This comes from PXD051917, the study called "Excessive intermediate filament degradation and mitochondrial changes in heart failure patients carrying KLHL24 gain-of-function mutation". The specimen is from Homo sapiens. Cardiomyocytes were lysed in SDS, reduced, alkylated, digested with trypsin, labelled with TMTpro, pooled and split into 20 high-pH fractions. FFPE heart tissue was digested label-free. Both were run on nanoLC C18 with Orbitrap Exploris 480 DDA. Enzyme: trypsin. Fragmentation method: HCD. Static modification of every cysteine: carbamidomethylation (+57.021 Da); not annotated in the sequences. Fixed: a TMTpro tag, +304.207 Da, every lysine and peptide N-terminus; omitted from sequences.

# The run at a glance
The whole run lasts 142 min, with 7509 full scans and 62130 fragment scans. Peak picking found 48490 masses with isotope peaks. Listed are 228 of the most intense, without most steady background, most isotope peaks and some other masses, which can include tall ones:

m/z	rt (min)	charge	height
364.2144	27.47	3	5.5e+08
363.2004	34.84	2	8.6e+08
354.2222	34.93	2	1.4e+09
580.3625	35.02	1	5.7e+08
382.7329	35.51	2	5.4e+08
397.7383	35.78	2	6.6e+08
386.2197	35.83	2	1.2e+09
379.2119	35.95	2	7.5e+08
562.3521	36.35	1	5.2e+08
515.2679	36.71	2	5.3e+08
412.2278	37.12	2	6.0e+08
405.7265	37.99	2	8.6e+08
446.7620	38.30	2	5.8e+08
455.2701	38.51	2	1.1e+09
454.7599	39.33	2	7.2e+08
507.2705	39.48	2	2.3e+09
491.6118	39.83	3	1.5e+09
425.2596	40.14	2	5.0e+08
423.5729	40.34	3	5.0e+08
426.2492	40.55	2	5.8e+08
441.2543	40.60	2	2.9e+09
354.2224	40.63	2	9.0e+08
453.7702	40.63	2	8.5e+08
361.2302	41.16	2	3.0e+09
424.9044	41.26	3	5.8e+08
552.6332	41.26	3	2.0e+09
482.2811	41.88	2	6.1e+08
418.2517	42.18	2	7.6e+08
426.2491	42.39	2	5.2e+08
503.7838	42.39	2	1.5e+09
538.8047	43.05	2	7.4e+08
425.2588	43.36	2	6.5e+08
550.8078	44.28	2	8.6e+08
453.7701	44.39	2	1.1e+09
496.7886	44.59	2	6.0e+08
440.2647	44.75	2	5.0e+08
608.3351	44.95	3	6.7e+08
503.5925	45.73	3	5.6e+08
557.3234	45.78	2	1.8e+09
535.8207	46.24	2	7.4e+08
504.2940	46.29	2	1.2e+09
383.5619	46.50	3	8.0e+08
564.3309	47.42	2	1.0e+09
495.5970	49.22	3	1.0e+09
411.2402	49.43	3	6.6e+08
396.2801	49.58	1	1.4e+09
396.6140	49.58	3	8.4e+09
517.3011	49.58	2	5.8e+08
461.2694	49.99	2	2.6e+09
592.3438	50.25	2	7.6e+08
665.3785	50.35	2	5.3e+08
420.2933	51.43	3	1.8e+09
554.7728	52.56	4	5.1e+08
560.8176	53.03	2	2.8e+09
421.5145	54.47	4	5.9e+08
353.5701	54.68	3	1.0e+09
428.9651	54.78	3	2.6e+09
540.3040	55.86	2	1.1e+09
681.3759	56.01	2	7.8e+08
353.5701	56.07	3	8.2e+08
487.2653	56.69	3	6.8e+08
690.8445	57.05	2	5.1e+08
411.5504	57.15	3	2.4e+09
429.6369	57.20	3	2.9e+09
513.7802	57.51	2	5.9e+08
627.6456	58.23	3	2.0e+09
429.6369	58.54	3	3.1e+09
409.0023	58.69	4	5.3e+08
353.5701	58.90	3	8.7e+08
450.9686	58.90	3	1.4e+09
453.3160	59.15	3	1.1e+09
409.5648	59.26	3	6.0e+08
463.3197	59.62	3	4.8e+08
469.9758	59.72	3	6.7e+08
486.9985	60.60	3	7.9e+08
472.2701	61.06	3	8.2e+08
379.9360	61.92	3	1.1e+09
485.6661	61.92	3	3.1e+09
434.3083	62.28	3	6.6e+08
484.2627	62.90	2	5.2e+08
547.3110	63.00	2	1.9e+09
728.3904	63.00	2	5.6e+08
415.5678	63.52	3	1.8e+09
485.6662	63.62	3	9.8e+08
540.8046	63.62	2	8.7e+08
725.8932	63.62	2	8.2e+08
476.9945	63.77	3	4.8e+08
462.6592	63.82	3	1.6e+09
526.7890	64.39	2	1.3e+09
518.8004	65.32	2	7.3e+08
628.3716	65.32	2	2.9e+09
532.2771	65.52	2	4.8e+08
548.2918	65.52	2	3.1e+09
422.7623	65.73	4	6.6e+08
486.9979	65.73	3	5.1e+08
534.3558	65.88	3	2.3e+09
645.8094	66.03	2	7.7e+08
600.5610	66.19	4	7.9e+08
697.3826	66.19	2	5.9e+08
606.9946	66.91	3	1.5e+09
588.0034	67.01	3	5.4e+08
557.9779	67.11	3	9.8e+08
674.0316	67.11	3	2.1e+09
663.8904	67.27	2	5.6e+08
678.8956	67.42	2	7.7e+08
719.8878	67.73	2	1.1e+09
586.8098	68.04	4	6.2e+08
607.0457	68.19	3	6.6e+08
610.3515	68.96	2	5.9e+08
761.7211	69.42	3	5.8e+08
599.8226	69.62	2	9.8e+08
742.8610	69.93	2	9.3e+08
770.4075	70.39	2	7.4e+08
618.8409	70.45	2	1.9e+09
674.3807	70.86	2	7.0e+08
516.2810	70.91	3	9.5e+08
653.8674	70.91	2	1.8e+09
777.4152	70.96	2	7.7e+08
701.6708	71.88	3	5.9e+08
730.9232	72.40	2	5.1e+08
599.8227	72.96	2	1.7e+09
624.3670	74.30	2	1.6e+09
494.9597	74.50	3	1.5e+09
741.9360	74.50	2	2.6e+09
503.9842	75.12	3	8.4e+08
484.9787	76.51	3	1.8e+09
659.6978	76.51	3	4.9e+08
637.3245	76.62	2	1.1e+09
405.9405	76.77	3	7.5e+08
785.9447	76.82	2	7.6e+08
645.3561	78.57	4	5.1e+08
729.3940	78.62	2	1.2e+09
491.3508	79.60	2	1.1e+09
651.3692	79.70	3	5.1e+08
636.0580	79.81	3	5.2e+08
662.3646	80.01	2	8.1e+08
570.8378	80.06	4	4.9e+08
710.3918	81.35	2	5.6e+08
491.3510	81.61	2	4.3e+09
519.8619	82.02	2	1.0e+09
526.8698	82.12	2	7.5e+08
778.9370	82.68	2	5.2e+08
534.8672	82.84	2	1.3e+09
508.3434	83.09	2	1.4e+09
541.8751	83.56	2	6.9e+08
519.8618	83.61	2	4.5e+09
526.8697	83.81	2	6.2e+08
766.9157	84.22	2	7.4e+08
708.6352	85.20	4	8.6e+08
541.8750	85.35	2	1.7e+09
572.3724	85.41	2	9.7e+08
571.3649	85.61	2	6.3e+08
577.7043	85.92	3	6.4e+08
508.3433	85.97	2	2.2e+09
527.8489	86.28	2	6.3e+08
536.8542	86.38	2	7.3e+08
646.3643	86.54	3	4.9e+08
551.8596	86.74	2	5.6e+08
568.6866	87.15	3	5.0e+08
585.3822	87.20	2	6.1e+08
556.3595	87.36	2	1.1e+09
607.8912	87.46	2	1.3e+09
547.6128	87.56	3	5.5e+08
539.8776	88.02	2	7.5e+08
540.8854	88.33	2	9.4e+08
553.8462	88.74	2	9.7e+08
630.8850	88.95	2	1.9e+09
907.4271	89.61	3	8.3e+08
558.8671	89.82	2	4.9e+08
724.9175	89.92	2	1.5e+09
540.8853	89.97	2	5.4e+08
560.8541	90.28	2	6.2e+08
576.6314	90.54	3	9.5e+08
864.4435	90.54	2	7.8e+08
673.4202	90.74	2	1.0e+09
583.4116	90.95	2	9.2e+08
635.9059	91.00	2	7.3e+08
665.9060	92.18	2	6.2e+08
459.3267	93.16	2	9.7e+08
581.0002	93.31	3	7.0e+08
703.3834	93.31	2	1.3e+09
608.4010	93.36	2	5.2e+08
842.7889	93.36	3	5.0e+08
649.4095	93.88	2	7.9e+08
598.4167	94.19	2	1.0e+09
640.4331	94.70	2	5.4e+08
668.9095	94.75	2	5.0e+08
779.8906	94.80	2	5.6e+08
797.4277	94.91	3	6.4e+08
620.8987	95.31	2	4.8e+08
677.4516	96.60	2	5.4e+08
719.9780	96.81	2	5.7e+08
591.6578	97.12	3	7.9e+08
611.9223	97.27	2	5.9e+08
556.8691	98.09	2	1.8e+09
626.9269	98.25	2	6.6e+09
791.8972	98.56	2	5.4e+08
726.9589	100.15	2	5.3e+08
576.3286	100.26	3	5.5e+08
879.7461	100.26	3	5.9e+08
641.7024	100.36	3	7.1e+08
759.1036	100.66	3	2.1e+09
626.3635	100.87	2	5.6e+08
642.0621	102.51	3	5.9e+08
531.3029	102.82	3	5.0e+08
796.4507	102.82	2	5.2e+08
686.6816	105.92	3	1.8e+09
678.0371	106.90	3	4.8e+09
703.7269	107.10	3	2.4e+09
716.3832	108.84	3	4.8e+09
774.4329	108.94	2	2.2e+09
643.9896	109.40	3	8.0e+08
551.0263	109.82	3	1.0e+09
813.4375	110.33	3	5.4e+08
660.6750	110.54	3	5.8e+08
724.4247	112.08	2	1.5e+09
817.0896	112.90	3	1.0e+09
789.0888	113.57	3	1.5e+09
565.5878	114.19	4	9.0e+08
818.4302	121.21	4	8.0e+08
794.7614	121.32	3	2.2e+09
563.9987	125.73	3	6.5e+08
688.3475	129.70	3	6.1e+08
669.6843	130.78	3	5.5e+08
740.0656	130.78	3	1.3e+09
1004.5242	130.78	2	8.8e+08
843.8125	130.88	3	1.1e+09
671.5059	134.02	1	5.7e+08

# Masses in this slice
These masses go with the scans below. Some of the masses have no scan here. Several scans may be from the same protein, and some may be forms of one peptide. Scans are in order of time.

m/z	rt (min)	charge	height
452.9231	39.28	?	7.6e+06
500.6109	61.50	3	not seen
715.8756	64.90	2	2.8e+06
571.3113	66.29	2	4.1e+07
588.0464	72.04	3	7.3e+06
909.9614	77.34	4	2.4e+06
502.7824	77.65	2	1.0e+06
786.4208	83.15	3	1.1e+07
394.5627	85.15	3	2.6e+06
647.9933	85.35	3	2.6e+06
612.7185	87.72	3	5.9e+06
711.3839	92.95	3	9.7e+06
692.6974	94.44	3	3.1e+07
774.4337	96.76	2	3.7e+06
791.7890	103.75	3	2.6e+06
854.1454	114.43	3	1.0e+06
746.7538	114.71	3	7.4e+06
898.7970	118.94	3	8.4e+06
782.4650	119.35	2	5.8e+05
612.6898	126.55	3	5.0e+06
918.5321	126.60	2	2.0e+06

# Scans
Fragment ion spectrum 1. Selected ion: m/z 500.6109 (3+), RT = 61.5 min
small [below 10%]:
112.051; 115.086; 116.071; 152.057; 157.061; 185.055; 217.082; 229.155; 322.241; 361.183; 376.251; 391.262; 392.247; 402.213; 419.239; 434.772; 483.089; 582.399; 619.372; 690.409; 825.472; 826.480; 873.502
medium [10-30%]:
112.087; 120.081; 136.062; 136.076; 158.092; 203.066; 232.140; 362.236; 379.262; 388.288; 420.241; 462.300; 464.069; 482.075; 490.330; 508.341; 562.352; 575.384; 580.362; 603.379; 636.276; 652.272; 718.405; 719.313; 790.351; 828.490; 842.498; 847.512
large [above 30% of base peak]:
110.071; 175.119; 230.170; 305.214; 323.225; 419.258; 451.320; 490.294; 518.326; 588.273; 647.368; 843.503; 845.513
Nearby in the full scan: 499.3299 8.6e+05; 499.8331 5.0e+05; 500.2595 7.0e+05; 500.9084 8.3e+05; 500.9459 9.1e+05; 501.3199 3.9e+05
Matched peaks:
305.214: intact tag
362.236: b1
451.320: y1
462.300: a2
490.294: b2
562.352: y2-H2O
575.384: a3
580.362: y2
603.379: b3
690.409: b4
Peptide call: GQLSDDEK (very strong, 99%)
Looks chimeric with: NVEAMSGM(ox)EGR (3+), giving y1 175.119, y2 232.140, y3 361.183, b2 518.326, b3 647.368, y6 652.272, b4 718.405

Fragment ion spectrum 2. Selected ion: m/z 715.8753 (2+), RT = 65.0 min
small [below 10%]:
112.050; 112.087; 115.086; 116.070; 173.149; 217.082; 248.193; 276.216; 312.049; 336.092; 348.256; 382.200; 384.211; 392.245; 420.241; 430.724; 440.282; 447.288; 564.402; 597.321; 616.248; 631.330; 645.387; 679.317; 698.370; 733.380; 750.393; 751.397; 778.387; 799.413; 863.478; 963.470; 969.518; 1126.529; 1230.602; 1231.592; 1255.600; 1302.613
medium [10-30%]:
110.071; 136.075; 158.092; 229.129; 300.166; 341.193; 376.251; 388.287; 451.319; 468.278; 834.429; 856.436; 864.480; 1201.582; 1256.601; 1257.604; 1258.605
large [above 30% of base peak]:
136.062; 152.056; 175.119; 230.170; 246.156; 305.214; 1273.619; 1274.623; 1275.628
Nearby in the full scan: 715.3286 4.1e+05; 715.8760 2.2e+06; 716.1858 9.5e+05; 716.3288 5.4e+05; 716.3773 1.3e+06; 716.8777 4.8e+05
Matched peaks:
112.087: immonium R-NH3
136.075: immonium Y
158.092: y1-NH3
175.119: y1
229.129: y2-NH3
246.156: y2
305.214: intact tag
440.282: a1
468.278: b1
597.321: b2
698.370: b3
733.380: y7
799.413: b4
834.429: y8
856.436: b5
963.470: y9
969.518: b6
Peptide call: YETTGLSEAR (very strong, 99%)

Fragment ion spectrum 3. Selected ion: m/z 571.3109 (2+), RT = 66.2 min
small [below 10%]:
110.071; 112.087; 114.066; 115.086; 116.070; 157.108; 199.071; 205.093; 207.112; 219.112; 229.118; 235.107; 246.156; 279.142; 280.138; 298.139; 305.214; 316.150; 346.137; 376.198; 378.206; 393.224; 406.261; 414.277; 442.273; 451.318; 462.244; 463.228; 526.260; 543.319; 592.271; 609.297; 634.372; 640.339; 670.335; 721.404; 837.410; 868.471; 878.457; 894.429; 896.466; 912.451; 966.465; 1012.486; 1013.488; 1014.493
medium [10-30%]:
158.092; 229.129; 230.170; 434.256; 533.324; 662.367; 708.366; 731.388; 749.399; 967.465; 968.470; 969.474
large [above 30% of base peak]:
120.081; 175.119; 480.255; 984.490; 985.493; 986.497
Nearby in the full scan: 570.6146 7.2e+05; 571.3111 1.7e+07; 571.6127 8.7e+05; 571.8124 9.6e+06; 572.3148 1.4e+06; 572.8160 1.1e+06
Matched peaks:
112.087: immonium R-NH3
120.081: immonium F
157.108: y1-H2O
158.092: y1-NH3
175.119: y1
207.112: int(SF-CO)
219.112: int(FA)
229.118: int(VE)
229.129: y2-NH3
235.107: int(SF)
246.156: y2
298.139: int(VES-H2O)
305.214: intact tag
316.150: int(VES)
376.198: y3-NH3
393.224: y3
406.261: a1
434.256: b1
462.244: y4-H2O
463.228: y4-NH3
480.255: y4
533.324: b2
592.271: y5-NH3
609.297: y5
634.372: a3
662.367: b3
708.366: y6
721.404: a4
731.388: b4-H2O
749.399: b4
868.471: a5
878.457: b5-H2O
896.466: b5
Peptide call: EVESFAR (very strong, 99%)

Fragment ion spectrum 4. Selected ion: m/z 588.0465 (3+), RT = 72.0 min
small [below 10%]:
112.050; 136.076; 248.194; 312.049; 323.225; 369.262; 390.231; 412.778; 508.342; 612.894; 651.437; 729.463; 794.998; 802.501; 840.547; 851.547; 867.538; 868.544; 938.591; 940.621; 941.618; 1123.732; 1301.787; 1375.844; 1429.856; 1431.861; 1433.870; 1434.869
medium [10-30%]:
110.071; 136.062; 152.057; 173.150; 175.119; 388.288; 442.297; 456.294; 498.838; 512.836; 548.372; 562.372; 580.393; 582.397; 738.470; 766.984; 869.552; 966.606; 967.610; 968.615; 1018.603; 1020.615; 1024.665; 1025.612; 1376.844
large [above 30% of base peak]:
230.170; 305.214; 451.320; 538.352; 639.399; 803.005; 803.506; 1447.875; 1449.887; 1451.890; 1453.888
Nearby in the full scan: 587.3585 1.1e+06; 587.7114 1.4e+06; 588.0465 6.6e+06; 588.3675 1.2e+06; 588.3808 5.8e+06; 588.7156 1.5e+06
Matched peaks:
305.214: intact tag
369.262: b1++
412.778: b2++
451.320: y1
456.294: b3++
512.836: b4++
538.352: y2
562.372: b5++
612.894: b6++
639.399: y3
738.470: y4
851.547: y5
938.591: y6
1024.665: b4
1025.612: y7
1123.732: b5
Peptide call: KSSLVTSK (very strong, 99%)

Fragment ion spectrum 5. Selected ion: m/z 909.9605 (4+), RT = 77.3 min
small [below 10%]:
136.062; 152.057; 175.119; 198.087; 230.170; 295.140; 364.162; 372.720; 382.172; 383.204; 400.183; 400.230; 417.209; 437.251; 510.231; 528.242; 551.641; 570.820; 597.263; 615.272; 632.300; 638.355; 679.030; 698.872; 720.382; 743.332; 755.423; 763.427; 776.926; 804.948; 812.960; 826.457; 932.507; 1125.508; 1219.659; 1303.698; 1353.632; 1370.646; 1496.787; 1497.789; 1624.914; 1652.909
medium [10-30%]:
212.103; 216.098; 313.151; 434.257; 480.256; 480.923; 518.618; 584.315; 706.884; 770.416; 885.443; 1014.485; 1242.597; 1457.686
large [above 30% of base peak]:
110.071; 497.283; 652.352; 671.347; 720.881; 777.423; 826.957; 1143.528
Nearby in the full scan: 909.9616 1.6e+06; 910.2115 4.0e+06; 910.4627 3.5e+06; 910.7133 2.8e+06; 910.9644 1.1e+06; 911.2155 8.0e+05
Matched peaks:
110.071: immonium H
175.119: y1
198.087: int(NT-H2O)
212.103: int(PN)
216.098: int(NT)
295.140: int(PNT-H2O)
313.151: int(PNT)
372.720: b4++
383.204: y3-NH3
400.183: int(PNTS)
400.230: y3
434.257: b1
480.256: y4-NH3
480.923: b10+++
497.283: y4
518.618: b11+++
528.242: int(PNTSQ)
551.641: b12+++
570.820: b8++
584.315: y5
615.272: int(PNTSQS)
652.352: b9++
671.347: y6
720.881: b10++
770.416: y7
777.423: b11++
826.957: b12++
885.443: y8
932.507: b14++
1014.485: y9
1125.508: y10-H2O
1143.528: y10
1242.597: y11
1303.698: b9
1353.632: y12-NH3
1370.646: y12
1457.686: y13
1624.914: a12
1652.909: b12
Peptide call: EPGRPTPTYHLVPNTSQSQVEEDVSSPPQR (very strong, 99%)

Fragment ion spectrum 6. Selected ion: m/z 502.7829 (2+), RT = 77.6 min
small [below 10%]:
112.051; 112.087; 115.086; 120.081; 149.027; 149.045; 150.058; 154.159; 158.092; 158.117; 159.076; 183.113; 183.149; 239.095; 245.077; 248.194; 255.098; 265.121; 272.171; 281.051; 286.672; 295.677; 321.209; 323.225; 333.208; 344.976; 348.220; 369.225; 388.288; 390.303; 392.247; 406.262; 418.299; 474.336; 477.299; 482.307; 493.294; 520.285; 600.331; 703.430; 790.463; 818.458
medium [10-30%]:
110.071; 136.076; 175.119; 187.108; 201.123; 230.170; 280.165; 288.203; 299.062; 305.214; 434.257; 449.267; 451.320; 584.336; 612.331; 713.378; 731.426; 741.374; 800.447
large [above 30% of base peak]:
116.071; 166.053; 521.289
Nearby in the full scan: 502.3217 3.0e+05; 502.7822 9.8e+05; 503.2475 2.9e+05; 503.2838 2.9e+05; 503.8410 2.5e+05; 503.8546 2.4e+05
Matched peaks:
116.071: y1
187.108: y2
305.214: intact tag
406.262: a1
434.257: b1
493.294: a2
521.289: b2
600.331: b3-H2O
703.430: a4
731.426: b4
790.463: a5
800.447: b5-H2O
818.458: b5
Peptide call: ESPLSAP (strong, 95%)

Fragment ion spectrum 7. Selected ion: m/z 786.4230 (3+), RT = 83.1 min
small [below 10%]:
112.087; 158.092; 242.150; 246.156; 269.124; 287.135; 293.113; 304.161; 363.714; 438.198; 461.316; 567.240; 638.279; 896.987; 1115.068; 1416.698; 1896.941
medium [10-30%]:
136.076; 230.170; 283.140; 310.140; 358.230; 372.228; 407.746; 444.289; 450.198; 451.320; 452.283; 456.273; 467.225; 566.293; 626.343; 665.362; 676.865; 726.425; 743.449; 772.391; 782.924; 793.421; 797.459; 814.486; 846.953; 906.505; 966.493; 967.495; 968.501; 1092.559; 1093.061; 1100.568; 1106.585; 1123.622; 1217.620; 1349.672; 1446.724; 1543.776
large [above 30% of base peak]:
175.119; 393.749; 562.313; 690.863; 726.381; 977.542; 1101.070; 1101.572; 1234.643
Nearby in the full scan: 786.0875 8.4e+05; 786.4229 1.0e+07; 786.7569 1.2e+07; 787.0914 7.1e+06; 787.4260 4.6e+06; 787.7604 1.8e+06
Matched peaks:
112.087: immonium R-NH3
136.076: immonium Y
158.092: y1-NH3
175.119: y1
242.150: int(LQ)
283.140: int(PGQ)
287.135: y2-NH3
293.113: int(YE)
304.161: y2
310.140: int(PPD)
363.714: b4-NH3++
372.228: b4++
407.746: b5++
438.198: int(PPDQ)
450.198: y3-NH3
456.273: b6++
461.316: b1
467.225: y3
562.313: b8++
566.293: y4
567.240: int(PPDQE)
626.343: b9++
638.279: int(PPDQEA)
665.362: y5
690.863: b10++
726.381: b11++
726.425: b4-NH3
743.449: b4
772.391: y13++
782.924: b12++
793.421: y6
797.459: b5-NH3
814.486: b5
846.953: b13++
906.505: y7
977.542: y8
1106.585: y9
1123.622: b8
1217.620: y10-NH3
1234.643: y10
1349.672: y11
1446.724: y12
1543.776: y13
1896.941: y17
Peptide call: RPGQAPPDQEALQVVYER (very strong, 99%)

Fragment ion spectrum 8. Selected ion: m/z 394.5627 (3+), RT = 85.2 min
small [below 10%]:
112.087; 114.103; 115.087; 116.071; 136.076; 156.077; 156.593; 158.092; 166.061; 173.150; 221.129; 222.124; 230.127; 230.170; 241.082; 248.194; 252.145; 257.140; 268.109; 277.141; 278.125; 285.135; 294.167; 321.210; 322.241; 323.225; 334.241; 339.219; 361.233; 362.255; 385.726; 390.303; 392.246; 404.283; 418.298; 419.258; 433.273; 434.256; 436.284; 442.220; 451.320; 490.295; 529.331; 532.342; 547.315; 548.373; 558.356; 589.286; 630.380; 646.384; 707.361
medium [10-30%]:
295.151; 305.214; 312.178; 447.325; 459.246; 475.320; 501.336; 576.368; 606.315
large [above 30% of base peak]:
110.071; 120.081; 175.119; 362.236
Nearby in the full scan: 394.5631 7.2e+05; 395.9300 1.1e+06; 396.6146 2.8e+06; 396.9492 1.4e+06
Matched peaks:
110.071: immonium H
112.087: immonium R-NH3
120.081: immonium F
156.593: y2++
158.092: y1-NH3
175.119: y1
230.127: y3++
257.140: int(FH-CO)
285.135: int(FH)
294.167: y2-H2O
295.151: y2-NH3
305.214: intact tag
312.178: y2
334.241: a1
362.236: b1
442.220: y3-NH3
447.325: a2
459.246: y3
475.320: b2
548.373: a3
558.356: b3-H2O
576.368: b3
589.286: y4-NH3
606.315: y4
707.361: y5
Peptide call: GLTFFHR (very strong, 99%)

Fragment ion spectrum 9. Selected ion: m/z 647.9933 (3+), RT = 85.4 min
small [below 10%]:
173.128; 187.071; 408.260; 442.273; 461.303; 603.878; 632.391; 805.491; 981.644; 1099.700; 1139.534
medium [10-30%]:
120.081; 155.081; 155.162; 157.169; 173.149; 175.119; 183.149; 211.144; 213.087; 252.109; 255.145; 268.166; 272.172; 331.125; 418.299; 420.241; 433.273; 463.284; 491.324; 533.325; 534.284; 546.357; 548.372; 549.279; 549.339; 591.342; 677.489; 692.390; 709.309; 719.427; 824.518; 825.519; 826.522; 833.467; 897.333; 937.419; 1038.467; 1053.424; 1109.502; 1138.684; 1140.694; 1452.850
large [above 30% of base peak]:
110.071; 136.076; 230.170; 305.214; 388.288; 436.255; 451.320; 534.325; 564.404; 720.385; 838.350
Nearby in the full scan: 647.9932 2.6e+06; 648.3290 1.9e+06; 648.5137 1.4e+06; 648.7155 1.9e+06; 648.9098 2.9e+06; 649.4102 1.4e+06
Matched peaks:
136.076: immonium Y
175.119: y1
255.145: y2-NH3
272.172: y2
305.214: intact tag
463.284: b2
534.325: b3
549.279: y4
591.342: b4
692.390: a5
709.309: y5
720.385: b5
833.467: b6
838.350: y6
937.419: y7
1038.467: y8
1109.502: y9
Peptide call: SAAGELATVECYNPR (very strong, 99%)

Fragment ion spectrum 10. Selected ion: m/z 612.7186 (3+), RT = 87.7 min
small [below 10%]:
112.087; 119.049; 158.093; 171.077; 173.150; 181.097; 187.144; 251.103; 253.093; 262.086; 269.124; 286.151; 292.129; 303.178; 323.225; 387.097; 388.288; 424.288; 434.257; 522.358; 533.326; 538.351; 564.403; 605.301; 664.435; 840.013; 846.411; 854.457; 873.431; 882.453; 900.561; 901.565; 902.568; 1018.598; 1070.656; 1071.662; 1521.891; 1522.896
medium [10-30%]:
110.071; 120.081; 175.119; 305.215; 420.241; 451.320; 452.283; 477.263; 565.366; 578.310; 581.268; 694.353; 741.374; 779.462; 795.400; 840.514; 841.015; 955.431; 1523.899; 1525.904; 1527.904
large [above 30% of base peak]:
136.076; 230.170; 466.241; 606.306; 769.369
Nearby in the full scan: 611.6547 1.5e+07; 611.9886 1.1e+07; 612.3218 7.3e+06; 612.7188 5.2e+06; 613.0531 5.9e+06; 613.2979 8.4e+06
Matched peaks:
120.081: immonium F
305.215: intact tag
424.288: a1
451.320: y1
452.283: b1
565.366: b2
664.435: b3
779.462: b4
Peptide call: FLVDSSKK (strong, 90%)

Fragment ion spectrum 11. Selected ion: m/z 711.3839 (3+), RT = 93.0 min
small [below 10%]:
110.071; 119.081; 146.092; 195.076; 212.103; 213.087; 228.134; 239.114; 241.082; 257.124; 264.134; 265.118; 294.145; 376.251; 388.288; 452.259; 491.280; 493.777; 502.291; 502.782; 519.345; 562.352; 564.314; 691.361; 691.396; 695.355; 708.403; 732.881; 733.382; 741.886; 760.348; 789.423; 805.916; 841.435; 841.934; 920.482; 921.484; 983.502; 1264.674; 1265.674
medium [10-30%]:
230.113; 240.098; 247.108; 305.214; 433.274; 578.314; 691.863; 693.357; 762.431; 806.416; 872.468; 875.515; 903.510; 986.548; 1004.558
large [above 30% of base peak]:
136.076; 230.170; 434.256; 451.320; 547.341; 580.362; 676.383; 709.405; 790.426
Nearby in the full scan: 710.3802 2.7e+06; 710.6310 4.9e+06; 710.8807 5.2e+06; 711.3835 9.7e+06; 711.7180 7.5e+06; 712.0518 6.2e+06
Matched peaks:
136.076: immonium Y
212.103: int(TQ-H2O)
228.134: int(NL)
230.113: int(TQ)
257.124: int(QQ)
305.214: intact tag
434.256: b1
451.320: y1
519.345: a2
547.341: b2
562.352: y2-H2O
580.362: y2
676.383: b3
691.396: y3-H2O
709.405: y3
762.431: a4
790.426: b4
841.435: y11-NH3++
841.934: y11-NH3++ isotope
872.468: y4
875.515: a5
903.510: b5
983.502: y5-NH3
986.548: b6-H2O
1004.558: b6
Peptide call: EIENLTQQYEEK (very strong, 99%)

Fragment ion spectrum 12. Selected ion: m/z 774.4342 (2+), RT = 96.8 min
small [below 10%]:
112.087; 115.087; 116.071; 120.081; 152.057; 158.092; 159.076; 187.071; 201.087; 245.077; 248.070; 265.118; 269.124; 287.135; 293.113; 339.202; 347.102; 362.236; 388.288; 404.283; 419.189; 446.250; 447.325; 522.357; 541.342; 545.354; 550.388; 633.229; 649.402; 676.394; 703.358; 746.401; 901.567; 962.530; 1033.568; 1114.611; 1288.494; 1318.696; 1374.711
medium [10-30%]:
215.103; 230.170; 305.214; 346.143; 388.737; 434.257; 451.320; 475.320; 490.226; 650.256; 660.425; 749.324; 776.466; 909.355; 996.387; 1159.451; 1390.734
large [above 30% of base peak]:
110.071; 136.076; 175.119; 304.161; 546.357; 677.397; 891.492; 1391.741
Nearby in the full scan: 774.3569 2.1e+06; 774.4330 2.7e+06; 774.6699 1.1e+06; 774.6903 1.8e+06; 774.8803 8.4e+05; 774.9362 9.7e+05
Matched peaks:
112.087: immonium R-NH3
158.092: y1-NH3
175.119: y1
287.135: y2-NH3
304.161: y2
305.214: intact tag
419.189: y3
434.257: b1
660.425: b3
901.567: b5
1114.611: y9
Peptide call: EILLQVEDER (very strong, 99%)
Looks chimeric with: GLAMVDAAEYSCVCGEER (3+), giving b2 475.320, y4 490.226, b3 546.357, y5 650.256, b4 677.397, y6 749.324, b5 776.466, b6 891.492, y7 909.355, b7 962.530, y8 996.387, b8 1033.568, y9 1159.451, y10 1288.494

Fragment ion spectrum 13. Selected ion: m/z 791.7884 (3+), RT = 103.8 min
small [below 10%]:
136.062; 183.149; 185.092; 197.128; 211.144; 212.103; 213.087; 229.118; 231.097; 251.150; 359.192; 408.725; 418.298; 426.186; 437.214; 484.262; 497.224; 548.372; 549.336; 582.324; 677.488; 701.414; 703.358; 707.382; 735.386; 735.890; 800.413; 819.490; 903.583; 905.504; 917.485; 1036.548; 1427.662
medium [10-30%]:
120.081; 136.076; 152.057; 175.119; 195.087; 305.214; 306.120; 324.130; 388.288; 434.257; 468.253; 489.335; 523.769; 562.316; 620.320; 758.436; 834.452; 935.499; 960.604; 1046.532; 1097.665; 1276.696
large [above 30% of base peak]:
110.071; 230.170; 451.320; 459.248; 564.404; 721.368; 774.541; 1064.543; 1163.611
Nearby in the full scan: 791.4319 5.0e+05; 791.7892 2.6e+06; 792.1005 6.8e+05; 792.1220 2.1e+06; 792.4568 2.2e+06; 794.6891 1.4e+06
Matched peaks:
110.071: immonium H
183.149: int(PI-CO)
195.087: int(HG)
211.144: int(PI)
213.087: int(ET-H2O)
229.118: int(EV)
231.097: int(ET)
251.150: int(IH)
305.214: intact tag
306.120: int(HGE-H2O)
324.130: int(HGE)
434.257: b1
437.214: int(IHGE)
451.320: y1
549.336: y7++
564.404: y2
620.320: b3
677.488: y3
703.358: b4-H2O
707.382: b10++
721.368: b4
735.890: b11++
774.541: y4
800.413: b12++
834.452: b5
903.583: y5
917.485: b6-H2O
935.499: b6
960.604: y6
1036.548: a7
1046.532: b7-H2O
1064.543: b7
1097.665: y7
1163.611: b8
1276.696: b9
Peptide call: EGETITEVIHGEPIIK (very strong, 99%)

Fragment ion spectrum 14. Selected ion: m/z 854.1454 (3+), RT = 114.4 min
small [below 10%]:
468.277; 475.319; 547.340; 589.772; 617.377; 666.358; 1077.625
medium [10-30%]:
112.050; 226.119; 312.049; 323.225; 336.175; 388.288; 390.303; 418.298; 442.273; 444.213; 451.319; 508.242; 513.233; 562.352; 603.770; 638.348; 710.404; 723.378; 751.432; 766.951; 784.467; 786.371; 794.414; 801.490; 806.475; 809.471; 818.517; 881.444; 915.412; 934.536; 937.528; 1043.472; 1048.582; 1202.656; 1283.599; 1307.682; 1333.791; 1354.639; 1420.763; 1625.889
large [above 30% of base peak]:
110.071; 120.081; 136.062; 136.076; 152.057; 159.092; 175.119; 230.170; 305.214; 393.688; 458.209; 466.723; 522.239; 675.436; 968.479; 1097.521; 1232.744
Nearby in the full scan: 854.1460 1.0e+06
Matched peaks:
120.081: immonium F
136.076: immonium Y
175.119: y1
305.214: intact tag
390.303: a1
418.298: b1
475.319: b2
562.352: b3
675.436: b4
801.490: y4-NH3
806.475: b5
818.517: y4
934.536: b6
1232.744: y8
1333.791: y9
1625.889: y11
Peptide call: LGSLMQYETPGFLPNKR via the M+1 peak (very strong, 99%)

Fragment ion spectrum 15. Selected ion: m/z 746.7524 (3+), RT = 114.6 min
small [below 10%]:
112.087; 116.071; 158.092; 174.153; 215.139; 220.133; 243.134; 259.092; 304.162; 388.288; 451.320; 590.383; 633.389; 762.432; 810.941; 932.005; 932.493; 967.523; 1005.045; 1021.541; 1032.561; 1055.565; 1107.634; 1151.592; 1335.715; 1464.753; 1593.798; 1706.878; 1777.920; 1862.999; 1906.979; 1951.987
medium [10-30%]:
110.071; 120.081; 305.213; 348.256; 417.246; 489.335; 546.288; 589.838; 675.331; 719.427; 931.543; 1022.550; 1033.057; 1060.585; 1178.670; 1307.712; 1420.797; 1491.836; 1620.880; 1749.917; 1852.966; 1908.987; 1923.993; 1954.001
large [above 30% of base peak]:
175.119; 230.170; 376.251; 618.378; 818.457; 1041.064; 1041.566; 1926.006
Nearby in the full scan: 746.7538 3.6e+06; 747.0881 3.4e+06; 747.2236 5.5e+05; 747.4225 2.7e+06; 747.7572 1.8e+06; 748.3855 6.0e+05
Matched peaks:
112.087: immonium R-NH3
158.092: y1-NH3
175.119: y1
215.139: int(LE-CO)
243.134: int(LE)
259.092: int(EE)
304.162: y2
305.213: intact tag
348.256: a1
376.251: b1
417.246: y3
489.335: b2
546.288: y4
589.838: y7++
590.383: a3
618.378: b3
633.389: int(EAK)
675.331: y5
762.432: int(EAKE)
810.941: y11++
818.457: b5
931.543: b6
932.005: y13++
1060.585: b7
1107.634: y6
1178.670: y7
1307.712: y8
1420.797: y9
1491.836: y10
1620.880: y11
1749.917: y12
1862.999: y13
Peptide call: ALEEALEAKEELER (very strong, 99%)

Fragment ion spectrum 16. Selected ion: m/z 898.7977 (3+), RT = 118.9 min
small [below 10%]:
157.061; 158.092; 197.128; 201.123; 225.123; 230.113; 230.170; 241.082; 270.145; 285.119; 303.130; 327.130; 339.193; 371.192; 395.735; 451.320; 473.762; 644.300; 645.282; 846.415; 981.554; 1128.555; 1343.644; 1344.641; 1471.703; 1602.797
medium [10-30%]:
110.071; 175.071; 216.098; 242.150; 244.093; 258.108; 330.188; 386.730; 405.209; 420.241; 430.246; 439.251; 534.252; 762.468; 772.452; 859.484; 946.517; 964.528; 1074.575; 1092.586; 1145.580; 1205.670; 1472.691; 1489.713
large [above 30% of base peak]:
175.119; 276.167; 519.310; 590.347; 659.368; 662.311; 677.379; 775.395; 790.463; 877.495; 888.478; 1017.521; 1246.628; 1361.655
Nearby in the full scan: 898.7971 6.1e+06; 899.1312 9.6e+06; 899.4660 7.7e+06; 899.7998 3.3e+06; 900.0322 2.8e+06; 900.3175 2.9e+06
Matched peaks:
157.061: int(SS-H2O)
158.092: y1-NH3
175.071: int(SS)
175.119: y1
201.123: int(SL)
216.098: int(SQ)
230.113: int(TQ)
242.150: int(QL)
244.093: int(QD)
258.108: int(QE)
276.167: y2
285.119: int(SSQ-H2O)
303.130: int(SSQ)
371.192: int(QEL)
405.209: y3
420.241: b1
519.310: b2
534.252: y4
590.347: b3
644.300: y5-H2O
645.282: y5-NH3
659.368: b4-H2O
662.311: y5
677.379: b4
762.468: a5
772.452: b5-H2O
775.395: y6
790.463: b5
859.484: b6-H2O
877.495: b6
888.478: y7
946.517: b7-H2O
964.528: b7
1017.521: y8
1074.575: b8-H2O
1092.586: b8
1128.555: y9-NH3
1145.580: y9
1205.670: b9
1246.628: y10
1343.644: y11-H2O
1344.641: y11-H2O isotope
1361.655: y11
1471.703: y12-H2O
1472.691: y12-NH3
1489.713: y12
1602.797: y13
Peptide call: DVASLSSQLQDTQELLQEETR (very strong, 99%)

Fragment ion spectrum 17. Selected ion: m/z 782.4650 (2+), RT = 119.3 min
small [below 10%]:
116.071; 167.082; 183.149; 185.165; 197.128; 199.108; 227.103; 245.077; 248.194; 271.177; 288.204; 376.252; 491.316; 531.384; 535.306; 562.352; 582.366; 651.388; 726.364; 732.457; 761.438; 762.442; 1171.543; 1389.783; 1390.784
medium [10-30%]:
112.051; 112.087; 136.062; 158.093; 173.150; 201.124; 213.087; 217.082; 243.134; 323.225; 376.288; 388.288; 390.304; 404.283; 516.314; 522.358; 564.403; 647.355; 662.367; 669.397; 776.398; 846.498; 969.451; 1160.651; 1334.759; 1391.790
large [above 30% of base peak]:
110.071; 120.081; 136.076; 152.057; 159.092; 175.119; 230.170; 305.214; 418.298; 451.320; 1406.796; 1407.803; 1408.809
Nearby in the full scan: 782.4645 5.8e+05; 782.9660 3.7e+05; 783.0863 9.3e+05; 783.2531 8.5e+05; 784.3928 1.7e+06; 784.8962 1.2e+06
Matched peaks:
112.087: immonium R-NH3
158.093: y1-NH3
175.119: y1
271.177: y2-NH3
288.204: y2
305.214: intact tag
376.288: a1
404.283: b1
491.316: b2
732.457: b4
846.498: b5
1160.651: y10
Peptide call: VSLQNLSMVLR (strong, 90%)

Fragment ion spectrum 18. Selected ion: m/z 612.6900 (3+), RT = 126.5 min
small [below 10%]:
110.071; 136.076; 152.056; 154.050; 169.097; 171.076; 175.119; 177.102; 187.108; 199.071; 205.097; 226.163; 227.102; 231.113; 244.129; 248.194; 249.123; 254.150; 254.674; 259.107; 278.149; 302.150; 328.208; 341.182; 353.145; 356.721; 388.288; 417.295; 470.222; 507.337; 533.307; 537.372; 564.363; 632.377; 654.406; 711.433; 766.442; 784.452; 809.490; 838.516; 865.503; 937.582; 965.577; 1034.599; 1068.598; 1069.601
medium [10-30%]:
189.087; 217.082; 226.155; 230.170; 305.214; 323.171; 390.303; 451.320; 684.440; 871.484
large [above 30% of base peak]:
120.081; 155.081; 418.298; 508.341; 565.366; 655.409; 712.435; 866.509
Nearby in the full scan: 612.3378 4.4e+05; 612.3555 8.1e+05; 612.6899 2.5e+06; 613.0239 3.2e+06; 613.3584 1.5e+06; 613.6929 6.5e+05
Matched peaks:
120.081: immonium F
155.081: int(PG)
169.097: int(VS-H2O)
177.102: int(FG-CO)
187.108: int(VS)
189.087: int(SE-CO)
199.071: int(SE-H2O)
205.097: int(FG)
217.082: int(SE)
226.163: y1++
244.129: int(GVS)
254.150: int(PGV)
254.674: y2++
302.150: int(FPG)
305.214: intact tag
328.208: y3++
341.182: int(PGVS)
390.303: a1
418.298: b1
451.320: y1
470.222: int(PGVSE)
508.341: y2
537.372: a2
565.366: b2
655.409: y3
684.440: a3
712.435: b3
766.442: y4-H2O
784.452: y4
809.490: b4
838.516: a5
866.509: b5
871.484: y5
937.582: a6
965.577: b6
1034.599: b7-H2O
Peptide call: IFFPGVSEFGK (very strong, 99%)

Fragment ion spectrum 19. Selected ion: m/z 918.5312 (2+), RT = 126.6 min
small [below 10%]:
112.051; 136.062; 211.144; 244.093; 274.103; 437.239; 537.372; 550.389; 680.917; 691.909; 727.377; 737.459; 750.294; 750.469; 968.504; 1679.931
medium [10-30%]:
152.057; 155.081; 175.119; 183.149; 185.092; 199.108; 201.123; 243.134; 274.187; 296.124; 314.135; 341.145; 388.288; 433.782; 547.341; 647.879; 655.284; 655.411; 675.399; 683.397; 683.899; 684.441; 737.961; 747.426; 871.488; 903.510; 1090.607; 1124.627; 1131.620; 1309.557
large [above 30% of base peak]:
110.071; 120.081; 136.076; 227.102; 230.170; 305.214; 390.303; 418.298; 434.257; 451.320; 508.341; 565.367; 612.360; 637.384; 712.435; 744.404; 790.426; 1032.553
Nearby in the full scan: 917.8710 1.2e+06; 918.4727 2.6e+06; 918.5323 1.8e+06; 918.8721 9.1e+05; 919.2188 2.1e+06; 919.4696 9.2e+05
Same neutral mass as scan 18, in a different charge state and at about the same time. Shared peaks include that scan's b1, b2, b3, y1, y2, y3 and y5.
Matched peaks:
120.081: immonium F
305.214: intact tag
390.303: a1
418.298: b1
451.320: y1
508.341: y2
537.372: a2
565.367: b2
655.411: y3
684.441: a3
712.435: b3
871.488: y5
1124.627: y8
Peptide call: IFFPGVSEFGK (very strong, 99%)
Looks chimeric with: ELQDIEVPESYSGELECIVSPENIEGK (4+), giving b2 547.341, y3 637.384, b3 675.399, y4 750.469, b4 790.426, b5 903.510, b6 1032.553, y7 1090.607, b7 1131.620

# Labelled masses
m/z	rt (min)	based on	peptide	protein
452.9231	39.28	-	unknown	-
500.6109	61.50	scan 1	GQLSDDEK	MYH11
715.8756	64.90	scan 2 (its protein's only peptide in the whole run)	YETTGLSEAR	STXBP2 (rests on one peptide)
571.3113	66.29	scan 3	EVESFAR	GPX8
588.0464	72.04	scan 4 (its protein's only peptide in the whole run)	KSSLVTSK	ENSA (rests on one peptide)
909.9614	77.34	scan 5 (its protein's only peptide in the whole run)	EPGRPTPTYHLVPNTSQSQVEEDVSSPPQR	SLC7A6 (rests on one peptide)
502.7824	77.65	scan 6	ESPLSAP	KLHL9 (or a close relative)
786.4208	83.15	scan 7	RPGQAPPDQEALQVVYER	GGA2
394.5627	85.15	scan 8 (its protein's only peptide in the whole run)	GLTFFHR	TTC13 (rests on one peptide)
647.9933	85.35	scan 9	SAAGELATVECYNPR	KLHL9
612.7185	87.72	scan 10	FLVDSSKK	GPX8
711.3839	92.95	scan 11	EIENLTQQYEEK	MYH11
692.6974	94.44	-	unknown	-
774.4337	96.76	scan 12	EILLQVEDER	MYH11
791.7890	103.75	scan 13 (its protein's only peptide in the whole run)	EGETITEVIHGEPIIK	POSTN (rests on one peptide)
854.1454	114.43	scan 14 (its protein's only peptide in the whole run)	LGSLMQYETPGFLPNKR via the M+1 peak	TTC13 (rests on one peptide)
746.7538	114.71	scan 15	ALEEALEAKEELER	MYH11
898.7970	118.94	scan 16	DVASLSSQLQDTQELLQEETR	MYH11
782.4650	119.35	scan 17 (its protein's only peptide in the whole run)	VSLQNLSMVLR	TTC5 (rests on one peptide)
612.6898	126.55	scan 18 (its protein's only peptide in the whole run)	IFFPGVSEFGK	BCHE (rests on one peptide)
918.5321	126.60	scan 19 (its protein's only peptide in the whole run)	IFFPGVSEFGK	BCHE (rests on one peptide)

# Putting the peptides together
- Scans 1, 11, 12, 15 and 16: 5 peptides of Myosin-11 (MYH11, P35749). These scans cover residues 5-12, 1309-1329, 1400-1411, 1491-1504 and 1853-1862 of its 1972 residues.
- Scans 3 and 10: 2 peptides of Probable glutathione peroxidase 8 (GPX8, Q8TED1). These scans cover residues 121-127 and 153-160 of its 209 residues.
- Scans 6 and 9: 2 peptides of Kelch-like protein 9 (KLHL9, Q9P2J3). These scans cover residues 408-422 and 607-613 of its 617 residues. 1 of the peptides could also come from a close relative.
- Scans 8 and 14: 2 peptides of Tetratricopeptide repeat protein 13 (TTC13, Q8NBP0). These scans cover residues 290-296 and 510-526 of its 860 residues.